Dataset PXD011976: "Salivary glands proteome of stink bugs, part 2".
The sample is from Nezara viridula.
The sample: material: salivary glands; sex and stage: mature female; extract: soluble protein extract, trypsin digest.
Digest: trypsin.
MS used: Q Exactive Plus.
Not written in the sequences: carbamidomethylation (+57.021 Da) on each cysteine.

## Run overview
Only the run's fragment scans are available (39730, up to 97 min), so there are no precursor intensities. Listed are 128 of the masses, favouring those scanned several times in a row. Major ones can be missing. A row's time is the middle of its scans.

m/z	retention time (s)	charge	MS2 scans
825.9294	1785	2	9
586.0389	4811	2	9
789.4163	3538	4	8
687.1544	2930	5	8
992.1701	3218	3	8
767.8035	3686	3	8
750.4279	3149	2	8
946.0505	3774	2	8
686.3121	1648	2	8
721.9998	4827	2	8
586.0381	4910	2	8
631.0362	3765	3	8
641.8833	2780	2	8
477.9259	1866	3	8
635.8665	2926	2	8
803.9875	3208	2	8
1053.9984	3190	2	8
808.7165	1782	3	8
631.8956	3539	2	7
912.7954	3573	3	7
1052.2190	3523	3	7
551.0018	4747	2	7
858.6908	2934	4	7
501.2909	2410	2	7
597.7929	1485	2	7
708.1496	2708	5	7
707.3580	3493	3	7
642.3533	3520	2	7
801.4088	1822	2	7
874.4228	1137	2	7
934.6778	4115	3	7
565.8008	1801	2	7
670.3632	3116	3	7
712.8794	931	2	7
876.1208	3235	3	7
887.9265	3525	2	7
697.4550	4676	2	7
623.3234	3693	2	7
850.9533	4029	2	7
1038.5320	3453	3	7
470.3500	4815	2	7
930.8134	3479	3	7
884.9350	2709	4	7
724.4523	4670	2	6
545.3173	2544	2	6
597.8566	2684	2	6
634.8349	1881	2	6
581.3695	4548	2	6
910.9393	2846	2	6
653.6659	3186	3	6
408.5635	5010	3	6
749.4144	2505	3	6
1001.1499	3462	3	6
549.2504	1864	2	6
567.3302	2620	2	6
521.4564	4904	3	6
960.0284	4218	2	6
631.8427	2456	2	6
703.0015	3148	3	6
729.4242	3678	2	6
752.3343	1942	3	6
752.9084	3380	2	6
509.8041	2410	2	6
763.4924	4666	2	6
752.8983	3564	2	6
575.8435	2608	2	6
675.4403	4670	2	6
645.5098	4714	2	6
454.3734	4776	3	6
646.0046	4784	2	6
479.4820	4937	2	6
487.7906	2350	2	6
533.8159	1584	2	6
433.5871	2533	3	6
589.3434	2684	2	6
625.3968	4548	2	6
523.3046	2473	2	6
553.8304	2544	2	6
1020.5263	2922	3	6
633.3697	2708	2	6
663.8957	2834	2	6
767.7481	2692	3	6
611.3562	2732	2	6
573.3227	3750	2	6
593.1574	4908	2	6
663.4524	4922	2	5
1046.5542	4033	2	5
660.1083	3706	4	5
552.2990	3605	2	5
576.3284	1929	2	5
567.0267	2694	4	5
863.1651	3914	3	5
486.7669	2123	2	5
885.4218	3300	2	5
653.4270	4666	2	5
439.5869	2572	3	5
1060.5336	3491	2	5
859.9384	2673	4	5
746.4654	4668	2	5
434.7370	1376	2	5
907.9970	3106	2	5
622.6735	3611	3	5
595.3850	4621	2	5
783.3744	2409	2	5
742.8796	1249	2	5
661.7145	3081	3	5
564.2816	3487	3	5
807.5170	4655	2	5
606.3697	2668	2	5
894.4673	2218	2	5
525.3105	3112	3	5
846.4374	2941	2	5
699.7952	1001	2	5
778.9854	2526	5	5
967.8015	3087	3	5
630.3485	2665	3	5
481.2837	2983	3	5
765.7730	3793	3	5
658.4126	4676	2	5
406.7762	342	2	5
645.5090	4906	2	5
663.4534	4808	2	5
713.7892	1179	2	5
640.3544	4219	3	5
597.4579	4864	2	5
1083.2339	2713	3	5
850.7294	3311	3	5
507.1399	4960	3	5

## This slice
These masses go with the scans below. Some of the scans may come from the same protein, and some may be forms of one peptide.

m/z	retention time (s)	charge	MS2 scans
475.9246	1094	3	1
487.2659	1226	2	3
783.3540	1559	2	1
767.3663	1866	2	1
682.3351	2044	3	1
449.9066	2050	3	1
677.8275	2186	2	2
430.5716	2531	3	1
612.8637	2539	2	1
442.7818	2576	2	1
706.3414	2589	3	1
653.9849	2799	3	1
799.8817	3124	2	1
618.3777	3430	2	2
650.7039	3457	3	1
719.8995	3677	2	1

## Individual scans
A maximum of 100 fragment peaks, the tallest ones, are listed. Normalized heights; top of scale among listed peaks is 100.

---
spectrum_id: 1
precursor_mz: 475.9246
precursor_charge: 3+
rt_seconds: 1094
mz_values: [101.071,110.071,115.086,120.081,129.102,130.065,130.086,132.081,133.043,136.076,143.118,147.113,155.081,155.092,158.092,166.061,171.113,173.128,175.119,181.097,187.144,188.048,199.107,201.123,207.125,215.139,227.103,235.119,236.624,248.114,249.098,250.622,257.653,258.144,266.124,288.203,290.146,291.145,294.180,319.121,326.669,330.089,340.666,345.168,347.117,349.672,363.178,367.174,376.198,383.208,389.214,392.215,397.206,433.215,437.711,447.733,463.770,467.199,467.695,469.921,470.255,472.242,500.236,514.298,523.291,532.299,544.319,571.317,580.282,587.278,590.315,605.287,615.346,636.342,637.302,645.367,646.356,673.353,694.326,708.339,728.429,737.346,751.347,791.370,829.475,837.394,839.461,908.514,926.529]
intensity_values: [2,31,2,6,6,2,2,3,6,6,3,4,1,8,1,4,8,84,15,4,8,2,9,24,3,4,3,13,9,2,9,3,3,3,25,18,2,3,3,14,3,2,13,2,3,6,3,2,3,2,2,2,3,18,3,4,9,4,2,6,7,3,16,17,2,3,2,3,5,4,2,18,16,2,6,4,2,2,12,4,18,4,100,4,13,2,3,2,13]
ID: HQPHPTITPEIR
Confidence: 0.99
From: Bystin (NEZAVI_LOCUS13913, A0A9P0HPH7)
Identified fragments:
imm(Q)	101.071
imm(H)	110.071
y1-NH3	158.092
y1	175.119
b2-H2O	248.114
b2-NH3	249.098
b4 2+	250.622
y4 2+	257.653
b2	266.124
y2	288.203
b5-H2O 2+	290.146
b6-H2O 2+	340.666
b3-H2O	345.168
b6 2+	349.672
b3	363.178
b7-H2O 2+	397.206
b8-H2O 2+	447.733
y8 2+	463.770
precursor-H2O 3+	469.921
precursor-H2O 3+ isotope	470.255
a4	472.242
b4	500.236
y4	514.298
y9-H2O 2+	523.291
y9 2+	532.299
y5	615.346
y11-NH3 2+	636.342
y6	728.429
y7	829.475
y8-H2O	908.514
y8	926.529

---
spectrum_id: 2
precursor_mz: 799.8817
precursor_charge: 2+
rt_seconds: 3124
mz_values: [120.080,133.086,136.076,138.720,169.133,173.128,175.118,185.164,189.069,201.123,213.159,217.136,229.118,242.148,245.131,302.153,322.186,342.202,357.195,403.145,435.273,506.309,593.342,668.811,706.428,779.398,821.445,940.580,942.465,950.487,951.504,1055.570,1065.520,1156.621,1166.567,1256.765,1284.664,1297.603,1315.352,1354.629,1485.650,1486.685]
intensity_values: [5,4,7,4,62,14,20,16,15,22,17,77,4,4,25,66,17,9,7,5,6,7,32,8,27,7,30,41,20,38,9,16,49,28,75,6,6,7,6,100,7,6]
ID: IMGMTDEDLSAIFR
Confidence: 0.99
From: Myosin motor domain-containing protein (NEZAVI_LOCUS5742, A0A9P0EHI9)
Identified fragments:
imm(F)	120.080
internal LS-CO	173.128
y1	175.118
internal MG	189.069
internal LS	201.123
a2	217.136
internal DL	229.118
b2	245.131
b3	302.153
y2	322.186
y3	435.273
y4	506.309
y5	593.342
y12-H2O 2+	668.811
y6	706.428
y7	821.445
y8	950.487
y9	1065.520
y10	1166.567
y11	1297.603
y12	1354.629
y13	1485.650

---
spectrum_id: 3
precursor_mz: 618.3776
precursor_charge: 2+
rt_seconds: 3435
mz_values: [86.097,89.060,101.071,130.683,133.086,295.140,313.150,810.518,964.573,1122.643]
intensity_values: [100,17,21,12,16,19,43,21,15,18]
ID: IRQQRKPGPR
Confidence: 0.45
From: Uncharacterized protein (NEZAVI_LOCUS9950, A0A9P0MRS6), if the peptide is right
Identified fragments:
imm(L/I)	86.097
imm(Q)	101.071
b6	810.518
b8	964.573
y9	1122.643

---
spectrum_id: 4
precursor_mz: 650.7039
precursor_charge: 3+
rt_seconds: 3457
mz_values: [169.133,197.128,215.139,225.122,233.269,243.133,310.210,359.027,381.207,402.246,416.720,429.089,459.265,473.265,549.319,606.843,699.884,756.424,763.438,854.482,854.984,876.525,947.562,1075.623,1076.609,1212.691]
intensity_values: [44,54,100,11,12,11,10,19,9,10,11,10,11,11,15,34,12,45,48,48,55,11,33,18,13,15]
ID: ELPVLWHQALLTFVQR
Confidence: 0.99
From: Bystin (NEZAVI_LOCUS13913, A0A9P0HPH7)
Identified fragments:
internal PV-CO	169.133
internal PV	197.128
a2	215.139
b2-H2O	225.122
b2	243.133
internal LPV	310.210
y3	402.246
y4	549.319
y10 2+	606.843
y11 2+	699.884
y12 2+	756.424
y6	763.438
y14 2+	854.482
y14 2+ isotope	854.984
y7	876.525
y8	947.562
y9	1075.623
y10	1212.691

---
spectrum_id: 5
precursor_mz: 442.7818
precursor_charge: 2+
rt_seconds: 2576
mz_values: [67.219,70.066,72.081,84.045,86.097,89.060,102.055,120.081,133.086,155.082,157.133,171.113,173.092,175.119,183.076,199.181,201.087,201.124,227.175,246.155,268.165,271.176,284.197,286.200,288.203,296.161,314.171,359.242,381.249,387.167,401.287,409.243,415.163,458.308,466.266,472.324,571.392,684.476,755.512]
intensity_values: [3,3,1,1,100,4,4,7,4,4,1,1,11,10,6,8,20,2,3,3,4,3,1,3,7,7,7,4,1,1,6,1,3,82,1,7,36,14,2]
ID: EALLGLLR
Confidence: 0.99
From: Bystin (NEZAVI_LOCUS13913, A0A9P0HPH7)
Identified fragments:
imm(E-H2O)	84.045
imm(L/I)	86.097
a1	102.055
internal LG	171.113
a2	173.092
y1	175.119
b2-H2O	183.076
internal LL-CO	199.181
b2	201.087
internal LL	227.175
y2-NH3	271.176
internal LLG	284.197
y5 2+	286.200
y2	288.203
b3-H2O	296.161
b3	314.171
y3	401.287
b4-H2O	409.243
y4	458.308
b5-H2O	466.266
y5	571.392
y6	684.476
y7	755.512

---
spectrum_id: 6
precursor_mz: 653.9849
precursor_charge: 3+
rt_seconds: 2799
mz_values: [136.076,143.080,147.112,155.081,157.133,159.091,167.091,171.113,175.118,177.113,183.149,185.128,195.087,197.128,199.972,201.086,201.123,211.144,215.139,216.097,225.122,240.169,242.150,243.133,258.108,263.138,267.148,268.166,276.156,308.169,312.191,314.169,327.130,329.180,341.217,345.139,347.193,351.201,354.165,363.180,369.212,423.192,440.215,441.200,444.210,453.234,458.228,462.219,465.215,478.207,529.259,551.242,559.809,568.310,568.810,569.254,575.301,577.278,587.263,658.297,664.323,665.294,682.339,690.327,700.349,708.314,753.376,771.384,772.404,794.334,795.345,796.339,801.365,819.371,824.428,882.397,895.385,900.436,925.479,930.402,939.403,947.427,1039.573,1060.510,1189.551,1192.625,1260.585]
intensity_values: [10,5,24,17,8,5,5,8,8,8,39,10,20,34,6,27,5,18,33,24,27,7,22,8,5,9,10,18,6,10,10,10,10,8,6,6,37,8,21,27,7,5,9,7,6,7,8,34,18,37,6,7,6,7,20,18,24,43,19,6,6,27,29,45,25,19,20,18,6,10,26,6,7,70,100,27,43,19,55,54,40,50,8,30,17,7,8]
ID: ELESQLAELQEDLDAEK
Confidence: 0.99
From: Myosin motor domain-containing protein (NEZAVI_LOCUS5742, A0A9P0EHI9)
Identified fragments:
y1	147.112
internal LA-CO	157.133
internal LA	185.128
internal AE	201.086
a2	215.139
internal SQ	216.097
b2-H2O	225.122
internal QL	242.150
b2	243.133
internal QE	258.108
y2	276.156
internal LAE	314.169
internal ESQ-H2O	327.130
y3-H2O	329.180
internal ESQ	345.139
y3	347.193
b3-H2O	354.165
b4-H2O	441.200
y4-H2O	444.210
y4	462.219
y8-H2O 2+	465.215
b5-H2O	569.254
y5	575.301
b5	587.263
b6-H2O	682.339
y6	690.327
b6	700.349
b7-H2O	753.376
b7	771.384
y7-H2O	801.365
y7	819.371
b8	900.436
y8-NH3	930.402
y8	947.427
y9	1060.510
y10	1189.551
y11	1260.585

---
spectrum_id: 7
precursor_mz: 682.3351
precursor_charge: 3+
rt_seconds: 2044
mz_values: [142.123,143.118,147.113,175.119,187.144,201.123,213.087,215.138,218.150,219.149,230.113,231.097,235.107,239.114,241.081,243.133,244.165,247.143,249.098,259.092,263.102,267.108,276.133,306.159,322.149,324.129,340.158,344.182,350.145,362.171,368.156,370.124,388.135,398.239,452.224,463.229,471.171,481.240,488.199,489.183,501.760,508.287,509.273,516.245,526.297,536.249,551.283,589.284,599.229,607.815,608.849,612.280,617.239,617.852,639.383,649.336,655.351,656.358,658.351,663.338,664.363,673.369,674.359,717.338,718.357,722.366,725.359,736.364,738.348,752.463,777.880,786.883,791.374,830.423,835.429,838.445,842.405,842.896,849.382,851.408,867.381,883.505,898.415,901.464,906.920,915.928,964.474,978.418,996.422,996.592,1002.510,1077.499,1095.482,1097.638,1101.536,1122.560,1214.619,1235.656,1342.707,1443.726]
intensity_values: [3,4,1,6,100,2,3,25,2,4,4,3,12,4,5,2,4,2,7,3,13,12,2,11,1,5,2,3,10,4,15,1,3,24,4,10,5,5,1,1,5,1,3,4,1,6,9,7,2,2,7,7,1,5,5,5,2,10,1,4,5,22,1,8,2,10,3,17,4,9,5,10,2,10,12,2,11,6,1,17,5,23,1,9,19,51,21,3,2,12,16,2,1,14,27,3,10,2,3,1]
ID: TLEEETQLHEVSLTEMR
Confidence: 0.99
From: Myosin motor domain-containing protein (NEZAVI_LOCUS5742, A0A9P0EHI9)
Identified fragments:
y1	175.119
a2	187.144
internal SL	201.123
internal ET-H2O	213.087
b2	215.138
internal TQ	230.113
internal ET	231.097
internal HE-CO	239.114
internal EE-H2O	241.081
internal LE	243.133
internal HE-H2O	249.098
internal EE	259.092
internal HE	267.108
y2	306.159
b3	344.182
internal EEE-H2O	370.124
internal EEE	388.135
internal EETQ	488.199
internal EEET	489.183
y4	536.249
y10 2+	607.815
y5	649.336
y6-H2O	718.357
y12 2+	722.366
y6	736.364
y13-H2O 2+	777.880
y13 2+	786.883
y7	835.429
y14-H2O 2+	842.405
y14-NH3 2+	842.896
y14 2+	851.408
y15-H2O 2+	906.920
y15 2+	915.928
y8	964.474
y9	1101.536
y10	1214.619
y12	1443.726

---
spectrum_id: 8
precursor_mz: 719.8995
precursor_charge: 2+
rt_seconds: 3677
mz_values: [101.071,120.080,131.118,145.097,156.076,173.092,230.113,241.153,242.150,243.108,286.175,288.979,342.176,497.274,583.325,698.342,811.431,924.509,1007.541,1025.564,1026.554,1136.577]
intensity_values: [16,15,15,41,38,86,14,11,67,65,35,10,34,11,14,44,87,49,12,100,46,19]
ID: TALQTILDQLVSH
Confidence: 0.99
From: Uncharacterized protein (NEZAVI_LOCUS14100, A0A9P0MV16)
Identified fragments:
imm(Q)	101.071
a2	145.097
y1	156.076
b2	173.092
internal QT	230.113
internal LQ	242.150
y2	243.108
b3	286.175
y3	342.176
b5-H2O	497.274
y5	583.325
y6	698.342
y7	811.431
y8	924.509
y9-H2O	1007.541
y9	1025.564

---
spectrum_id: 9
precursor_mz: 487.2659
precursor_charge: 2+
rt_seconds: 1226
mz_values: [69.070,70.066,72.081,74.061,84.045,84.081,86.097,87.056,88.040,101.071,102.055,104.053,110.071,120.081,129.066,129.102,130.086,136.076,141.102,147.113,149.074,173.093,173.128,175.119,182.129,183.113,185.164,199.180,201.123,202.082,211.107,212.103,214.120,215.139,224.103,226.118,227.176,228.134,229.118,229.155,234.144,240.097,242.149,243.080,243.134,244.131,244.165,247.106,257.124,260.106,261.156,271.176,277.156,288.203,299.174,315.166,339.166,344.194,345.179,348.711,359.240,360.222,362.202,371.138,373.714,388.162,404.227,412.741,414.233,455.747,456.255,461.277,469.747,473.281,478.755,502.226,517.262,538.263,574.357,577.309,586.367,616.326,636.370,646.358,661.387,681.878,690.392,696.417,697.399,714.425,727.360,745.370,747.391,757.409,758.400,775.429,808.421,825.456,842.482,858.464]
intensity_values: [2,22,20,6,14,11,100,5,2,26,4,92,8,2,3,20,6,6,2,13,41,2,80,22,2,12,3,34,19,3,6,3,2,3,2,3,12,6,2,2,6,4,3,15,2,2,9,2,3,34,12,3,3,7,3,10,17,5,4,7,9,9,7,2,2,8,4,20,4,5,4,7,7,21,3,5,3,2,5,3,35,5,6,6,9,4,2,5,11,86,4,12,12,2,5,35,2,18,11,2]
ID: MQQLNAIR
Confidence: 0.99
From: Myosin motor domain-containing protein (NEZAVI_LOCUS5742, A0A9P0EHI9)
Identified fragments:
imm(Q-NH3)	84.045
imm(L/I)	86.097
imm(N)	87.056
imm(Q)	101.071
imm(M)	104.053
y1	175.119
internal LN	228.134
internal QL	242.149
b2-NH3	243.080
internal QQ	257.124
b2	260.106
y2-NH3	271.176
y2	288.203
y3	359.240
b3-NH3	371.138
b3	388.162
y4-NH3	456.255
y4	473.281
precursor-NH3 2+	478.755
y5	586.367
y6-NH3	697.399
y6	714.425
y7-NH3	825.456
y7	842.482

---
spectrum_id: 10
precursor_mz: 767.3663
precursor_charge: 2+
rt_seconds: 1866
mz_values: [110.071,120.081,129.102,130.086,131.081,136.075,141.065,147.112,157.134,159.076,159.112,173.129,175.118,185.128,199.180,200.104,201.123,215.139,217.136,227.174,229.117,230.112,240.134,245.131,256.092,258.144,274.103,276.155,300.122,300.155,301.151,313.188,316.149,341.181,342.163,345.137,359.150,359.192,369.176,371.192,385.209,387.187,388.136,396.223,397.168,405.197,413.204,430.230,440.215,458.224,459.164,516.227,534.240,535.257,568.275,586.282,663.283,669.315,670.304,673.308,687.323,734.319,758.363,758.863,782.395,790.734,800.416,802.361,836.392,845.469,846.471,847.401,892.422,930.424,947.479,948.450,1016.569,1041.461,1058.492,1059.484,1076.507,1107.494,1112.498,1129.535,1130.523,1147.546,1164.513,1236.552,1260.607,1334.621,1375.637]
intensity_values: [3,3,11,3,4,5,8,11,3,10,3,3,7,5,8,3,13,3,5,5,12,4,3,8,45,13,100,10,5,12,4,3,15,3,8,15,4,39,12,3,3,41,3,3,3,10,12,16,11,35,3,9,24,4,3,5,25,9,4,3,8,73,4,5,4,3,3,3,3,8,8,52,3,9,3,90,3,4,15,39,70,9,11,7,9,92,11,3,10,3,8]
ID: ASDLAQTLAEEEEK
Confidence: 0.99
From: Myosin motor domain-containing protein (NEZAVI_LOCUS5742, A0A9P0EHI9)
Identified fragments:
y1-H2O	129.102
y1-NH3	130.086
a2	131.081
b2-H2O	141.065
y1	147.112
internal LA-CO	157.134
b2	159.076
internal LA	185.128
internal AQ	200.104
internal DL-CO	201.123
internal TL	215.139
internal DL	229.117
internal QT	230.112
b3-H2O	256.092
y2-H2O	258.144
b3	274.103
y2	276.155
internal DLA	300.155
internal AQT	301.151
internal LAQ	313.188
internal SDL	316.149
a4	359.192
b4-H2O	369.176
b4	387.187
internal EEE	388.136
y3	405.197
a5	430.230
b5-H2O	440.215
b5	458.224
y4-H2O	516.227
y4	534.240
b6-H2O	568.275
b6	586.282
y5	663.283
b7-H2O	669.315
b7-NH3	670.304
b7	687.323
y6	734.319
precursor-H2O 2+	758.363
precursor-H2O 2+ isotope	758.863
b8	800.416
y7	847.401
y8	948.450
y9-H2O	1058.492
y9-NH3	1059.484
y9	1076.507
b11-NH3	1112.498
b11	1129.535
y10-NH3	1130.523
y10	1147.546

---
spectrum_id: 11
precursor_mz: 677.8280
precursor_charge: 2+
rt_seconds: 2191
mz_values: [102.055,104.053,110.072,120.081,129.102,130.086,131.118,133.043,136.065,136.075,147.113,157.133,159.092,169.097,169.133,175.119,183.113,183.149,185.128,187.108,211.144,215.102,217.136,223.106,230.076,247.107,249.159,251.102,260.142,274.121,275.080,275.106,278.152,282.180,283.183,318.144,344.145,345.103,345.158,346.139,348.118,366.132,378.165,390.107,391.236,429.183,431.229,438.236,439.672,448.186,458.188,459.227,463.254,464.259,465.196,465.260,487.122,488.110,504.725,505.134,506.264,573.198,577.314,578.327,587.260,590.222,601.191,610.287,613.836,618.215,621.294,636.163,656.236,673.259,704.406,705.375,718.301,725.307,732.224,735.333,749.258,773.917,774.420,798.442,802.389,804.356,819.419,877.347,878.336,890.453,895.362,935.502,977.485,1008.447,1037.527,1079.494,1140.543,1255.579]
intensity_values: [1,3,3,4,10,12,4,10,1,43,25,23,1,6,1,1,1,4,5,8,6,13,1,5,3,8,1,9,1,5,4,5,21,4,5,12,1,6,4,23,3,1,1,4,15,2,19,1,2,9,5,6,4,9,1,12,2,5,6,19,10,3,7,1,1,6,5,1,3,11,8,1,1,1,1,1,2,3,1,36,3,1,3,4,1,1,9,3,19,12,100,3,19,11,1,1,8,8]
ID: VDYSANQWLMK
Confidence: 0.99
From: Myosin motor domain-containing protein (NEZAVI_LOCUS5742, A0A9P0EHI9)
Identified fragments:
imm(M)	104.053
y1-H2O	129.102
y1-NH3	130.086
imm(Y)	136.075
y1	147.113
imm(W)	159.092
a2	187.108
b2	215.102
y2-H2O	260.142
y2	278.152
internal DYS-H2O	348.118
internal DYS	366.132
b3	378.165
y3	391.236
b4	465.196
y4	577.314
y5	705.375
y6-NH3	802.389
y6	819.419
y7	890.453
y8	977.485
y9	1140.543
y10	1255.579

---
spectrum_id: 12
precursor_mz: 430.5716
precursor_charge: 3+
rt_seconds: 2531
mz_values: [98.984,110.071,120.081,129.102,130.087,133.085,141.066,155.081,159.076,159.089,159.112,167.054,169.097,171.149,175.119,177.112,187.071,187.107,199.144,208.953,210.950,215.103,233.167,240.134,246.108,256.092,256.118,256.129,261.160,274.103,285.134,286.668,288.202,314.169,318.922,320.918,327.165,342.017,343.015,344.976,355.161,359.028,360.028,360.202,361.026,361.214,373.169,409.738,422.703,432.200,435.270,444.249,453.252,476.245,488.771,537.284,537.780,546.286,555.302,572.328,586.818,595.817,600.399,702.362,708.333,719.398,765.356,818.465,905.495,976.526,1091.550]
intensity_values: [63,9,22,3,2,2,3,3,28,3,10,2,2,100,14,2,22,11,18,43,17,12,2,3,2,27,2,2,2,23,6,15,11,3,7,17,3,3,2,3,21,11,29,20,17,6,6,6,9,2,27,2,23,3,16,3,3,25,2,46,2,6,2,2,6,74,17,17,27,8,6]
ID: VVDASVFHFLR
Confidence: 0.99
From: Bystin (NEZAVI_LOCUS13913, A0A9P0HPH7)
Identified fragments:
imm(H)	110.071
imm(F)	120.081
internal AS-H2O	141.066
internal AS	159.076
internal SV-CO	159.112
internal SV-H2O	169.097
a2	171.149
y1	175.119
internal DA	187.071
internal SV	187.107
b2	199.144
internal VD	215.103
internal DAS-H2O	256.092
internal FL	261.160
internal DAS	274.103
internal FH	285.134
y4 2+	286.668
y2	288.202
b3	314.169
y5 2+	360.202
internal VDAS	373.169
y6 2+	409.738
internal FHF	432.200
y3	435.270
y7-H2O 2+	444.249
y7 2+	453.252
y8 2+	488.771
y9-H2O 2+	537.284
y9 2+	546.286
y4-NH3	555.302
y4	572.328
y10-H2O 2+	586.818
y10 2+	595.817
y5	719.398
y6	818.465
y7	905.495
y8	976.526
y9	1091.550

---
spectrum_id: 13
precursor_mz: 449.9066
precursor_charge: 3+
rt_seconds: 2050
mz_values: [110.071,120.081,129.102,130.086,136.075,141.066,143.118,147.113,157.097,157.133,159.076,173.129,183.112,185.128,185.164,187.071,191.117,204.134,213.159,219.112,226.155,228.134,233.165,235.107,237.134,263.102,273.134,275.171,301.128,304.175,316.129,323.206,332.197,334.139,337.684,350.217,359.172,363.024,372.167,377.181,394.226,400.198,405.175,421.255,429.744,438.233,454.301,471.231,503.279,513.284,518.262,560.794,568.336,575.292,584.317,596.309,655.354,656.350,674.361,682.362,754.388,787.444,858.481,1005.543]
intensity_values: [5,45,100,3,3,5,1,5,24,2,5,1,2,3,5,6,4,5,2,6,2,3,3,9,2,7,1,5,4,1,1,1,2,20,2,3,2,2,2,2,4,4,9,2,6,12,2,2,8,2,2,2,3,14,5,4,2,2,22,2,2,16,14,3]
ID: GVADFAIVHYAGK
Confidence: 0.99
From: Myosin motor domain-containing protein (NEZAVI_LOCUS5742, A0A9P0EHI9)
Identified fragments:
imm(H)	110.071
imm(F)	120.081
a2	129.102
y1-NH3	130.086
imm(Y)	136.075
y1	147.113
b2	157.097
internal AI-CO	157.133
internal AD-CO	159.076
internal AI	185.128
internal IV-CO	185.164
internal AD	187.071
internal FA-CO	191.117
y2	204.134
internal IV	213.159
internal FA	219.112
b3	228.134
internal YA	235.107
internal VH	237.134
internal DF	263.102
internal HY-CO	273.134
y3	275.171
internal HY	301.128
internal FAI	332.197
internal ADF	334.139
y6 2+	337.684
internal IVH	350.217
internal HYA	372.167
y7 2+	394.226
internal VHY	400.198
internal ADFA	405.175
internal AIVH	421.255
y8 2+	429.744
y4	438.233
internal VHYA	471.231
y9 2+	503.279
internal IVHY	513.284
y10 2+	560.794
y5	575.292
y11 2+	596.309
y7	787.444
y8	858.481
y9	1005.543

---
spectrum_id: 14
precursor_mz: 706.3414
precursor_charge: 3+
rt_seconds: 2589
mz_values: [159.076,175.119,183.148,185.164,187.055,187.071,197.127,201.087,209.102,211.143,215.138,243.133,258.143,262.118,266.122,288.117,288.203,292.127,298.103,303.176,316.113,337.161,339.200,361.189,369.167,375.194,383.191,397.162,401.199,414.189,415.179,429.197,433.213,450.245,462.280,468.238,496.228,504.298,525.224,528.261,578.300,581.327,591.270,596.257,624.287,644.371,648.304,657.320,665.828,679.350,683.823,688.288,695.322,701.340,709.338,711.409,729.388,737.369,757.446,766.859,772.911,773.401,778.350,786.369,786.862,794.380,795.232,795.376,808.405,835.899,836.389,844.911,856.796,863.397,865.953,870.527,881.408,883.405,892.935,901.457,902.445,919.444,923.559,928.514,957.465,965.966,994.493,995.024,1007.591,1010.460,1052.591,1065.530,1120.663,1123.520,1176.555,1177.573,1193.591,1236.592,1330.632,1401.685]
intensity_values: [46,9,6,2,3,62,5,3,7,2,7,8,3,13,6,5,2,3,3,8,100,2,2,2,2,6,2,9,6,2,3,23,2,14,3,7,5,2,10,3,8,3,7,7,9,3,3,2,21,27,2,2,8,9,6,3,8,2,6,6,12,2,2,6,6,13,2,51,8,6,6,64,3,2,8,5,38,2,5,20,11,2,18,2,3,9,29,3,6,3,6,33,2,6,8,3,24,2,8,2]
ID: DAEIVGMAHQALSDTQFGAR
Confidence: 0.99
From: Myosin motor domain-containing protein (NEZAVI_LOCUS5742, A0A9P0EHI9)
Identified fragments:
a2	159.076
y1	175.119
b2	187.071
internal AE	201.087
internal AH	209.102
internal EI-CO	215.138
internal EI	243.133
internal HQ	266.122
a3	288.117
b3-H2O	298.103
y3	303.176
b3	316.113
internal AHQ	337.161
internal GMAH	397.162
a4	401.199
b4	429.197
y4-NH3	433.213
y4	450.245
b5	528.261
y5	578.300
y12-NH3 2+	657.320
y12 2+	665.828
y6	679.350
y13 2+	701.340
y14 2+	766.859
y15-H2O 2+	786.369
y15-NH3 2+	786.862
y7	794.380
y15 2+	795.376
y16-H2O 2+	835.899
y16-NH3 2+	836.389
y16 2+	844.911
y8-H2O	863.397
y8	881.408
y17-NH3 2+	892.935
y17 2+	901.457
y18-NH3 2+	957.465
y18 2+	965.966
y9	994.493
y10	1065.530
b11	1123.520
y11-NH3	1176.555
y11	1193.591
b12	1236.592
y13	1401.685

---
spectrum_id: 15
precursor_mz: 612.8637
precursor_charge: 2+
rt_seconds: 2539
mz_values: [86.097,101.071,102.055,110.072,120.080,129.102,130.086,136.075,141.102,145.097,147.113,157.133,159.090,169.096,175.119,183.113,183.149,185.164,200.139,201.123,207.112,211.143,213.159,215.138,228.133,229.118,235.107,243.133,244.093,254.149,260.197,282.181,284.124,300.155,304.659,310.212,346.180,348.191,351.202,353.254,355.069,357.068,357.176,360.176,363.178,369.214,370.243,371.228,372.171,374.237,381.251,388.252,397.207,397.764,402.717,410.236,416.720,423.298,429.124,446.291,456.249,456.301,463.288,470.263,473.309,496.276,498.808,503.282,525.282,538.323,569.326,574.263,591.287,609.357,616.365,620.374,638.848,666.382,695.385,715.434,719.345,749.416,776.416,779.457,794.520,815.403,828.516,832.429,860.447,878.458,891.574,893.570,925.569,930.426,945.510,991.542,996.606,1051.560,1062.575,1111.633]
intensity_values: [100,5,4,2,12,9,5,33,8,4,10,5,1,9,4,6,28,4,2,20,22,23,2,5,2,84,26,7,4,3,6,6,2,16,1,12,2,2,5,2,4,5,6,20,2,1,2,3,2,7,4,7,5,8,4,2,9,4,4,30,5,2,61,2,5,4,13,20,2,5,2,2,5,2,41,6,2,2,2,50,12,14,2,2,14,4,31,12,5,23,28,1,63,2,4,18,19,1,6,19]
ID: IDAPLVLDQLK
Confidence: 0.99
From: Myosin motor domain-containing protein (NEZAVI_LOCUS5742, A0A9P0EHI9)
Identified fragments:
imm(L/I)	86.097
imm(Q)	101.071
y1-H2O	129.102
y1-NH3	130.086
internal AP-CO	141.102
y1	147.113
internal AP	169.096
internal PL-CO	183.149
internal LV-CO	185.164
a2	201.123
internal PL	211.143
internal LV	213.159
b2	229.118
internal DQ	244.093
y2	260.197
internal APL	282.181
internal DAP	284.124
b3	300.155
internal PLV	310.212
internal LDQ	357.176
a4	369.214
y3-H2O	370.243
y3-NH3	371.228
internal APLV	381.251
y3	388.252
b4	397.207
internal PLVL	423.298
y8 2+	463.288
internal LDQL	470.263
y9 2+	498.808
y4	503.282
internal PLVLD	538.323
b6	609.357
y5	616.365
internal PLVLDQ	666.382
y6	715.434
y7	828.516
y8	925.569
y9	996.606
y10	1111.633

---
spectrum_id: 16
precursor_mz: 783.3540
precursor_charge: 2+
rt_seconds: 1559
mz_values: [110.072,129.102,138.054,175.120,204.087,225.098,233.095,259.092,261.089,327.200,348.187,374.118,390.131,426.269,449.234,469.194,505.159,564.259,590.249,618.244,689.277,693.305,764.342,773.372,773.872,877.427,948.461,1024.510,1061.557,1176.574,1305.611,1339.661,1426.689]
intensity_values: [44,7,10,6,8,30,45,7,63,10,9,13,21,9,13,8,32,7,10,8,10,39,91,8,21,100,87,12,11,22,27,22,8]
ID: MEEDLALAEDTNSK
Confidence: 0.99
From: Myosin motor domain-containing protein (NEZAVI_LOCUS5742, A0A9P0EHI9)
Identified fragments:
y1-H2O	129.102
a2	233.095
internal EE	259.092
b2	261.089
y3	348.187
internal EED	374.118
b3	390.131
y4	449.234
b4	505.159
y5	564.259
a5	590.249
b5	618.244
b6	689.277
y6	693.305
y7	764.342
y8	877.427
y9	948.461
y10	1061.557
y11	1176.574
y12	1305.611

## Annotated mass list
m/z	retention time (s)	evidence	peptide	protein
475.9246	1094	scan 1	HQPHPTITPEIR	Bystin (A0A9P0HPH7)
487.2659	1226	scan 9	MQQLNAIR	Myosin motor domain-containing protein (A0A9P0EHI9)
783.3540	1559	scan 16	MEEDLALAEDTNSK	Myosin motor domain-containing protein (A0A9P0EHI9)
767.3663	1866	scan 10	ASDLAQTLAEEEEK	Myosin motor domain-containing protein (A0A9P0EHI9)
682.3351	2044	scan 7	TLEEETQLHEVSLTEMR	Myosin motor domain-containing protein (A0A9P0EHI9)
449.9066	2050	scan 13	GVADFAIVHYAGK	Myosin motor domain-containing protein (A0A9P0EHI9)
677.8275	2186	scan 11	VDYSANQWLMK	Myosin motor domain-containing protein (A0A9P0EHI9)
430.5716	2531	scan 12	VVDASVFHFLR	Bystin (A0A9P0HPH7)
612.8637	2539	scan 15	IDAPLVLDQLK	Myosin motor domain-containing protein (A0A9P0EHI9)
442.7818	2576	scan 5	EALLGLLR	Bystin (A0A9P0HPH7)
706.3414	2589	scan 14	DAEIVGMAHQALSDTQFGAR	Myosin motor domain-containing protein (A0A9P0EHI9)
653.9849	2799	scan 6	ELESQLAELQEDLDAEK	Myosin motor domain-containing protein (A0A9P0EHI9)
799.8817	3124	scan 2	IMGMTDEDLSAIFR	Myosin motor domain-containing protein (A0A9P0EHI9)
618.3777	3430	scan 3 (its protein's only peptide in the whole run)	IRQQRKPGPR (only a guess)	Uncharacterized protein (A0A9P0MRS6), if the peptide is right (rests on one peptide)
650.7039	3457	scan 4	ELPVLWHQALLTFVQR	Bystin (A0A9P0HPH7)
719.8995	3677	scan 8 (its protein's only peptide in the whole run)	TALQTILDQLVSH	Uncharacterized protein (A0A9P0MV16) (rests on one peptide)

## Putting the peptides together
- Scans 1, 4, 5 and 12: 4 peptides of Bystin (NEZAVI_LOCUS13913, A0A9P0HPH7). These scans cover residues 338-348, 355-370 and 381-400 of its 421 residues.
- Scans 2, 6, 7, 9, 10, 11, 13, 14, 15 and 16: 10 peptides of Myosin motor domain-containing protein (NEZAVI_LOCUS5742, A0A9P0EHI9). These scans cover residues 138-151, 370-393, 420-439, 485-495, 605-612, 778-791, 803-816, 910-926 and 977-993 of its 1769 residues.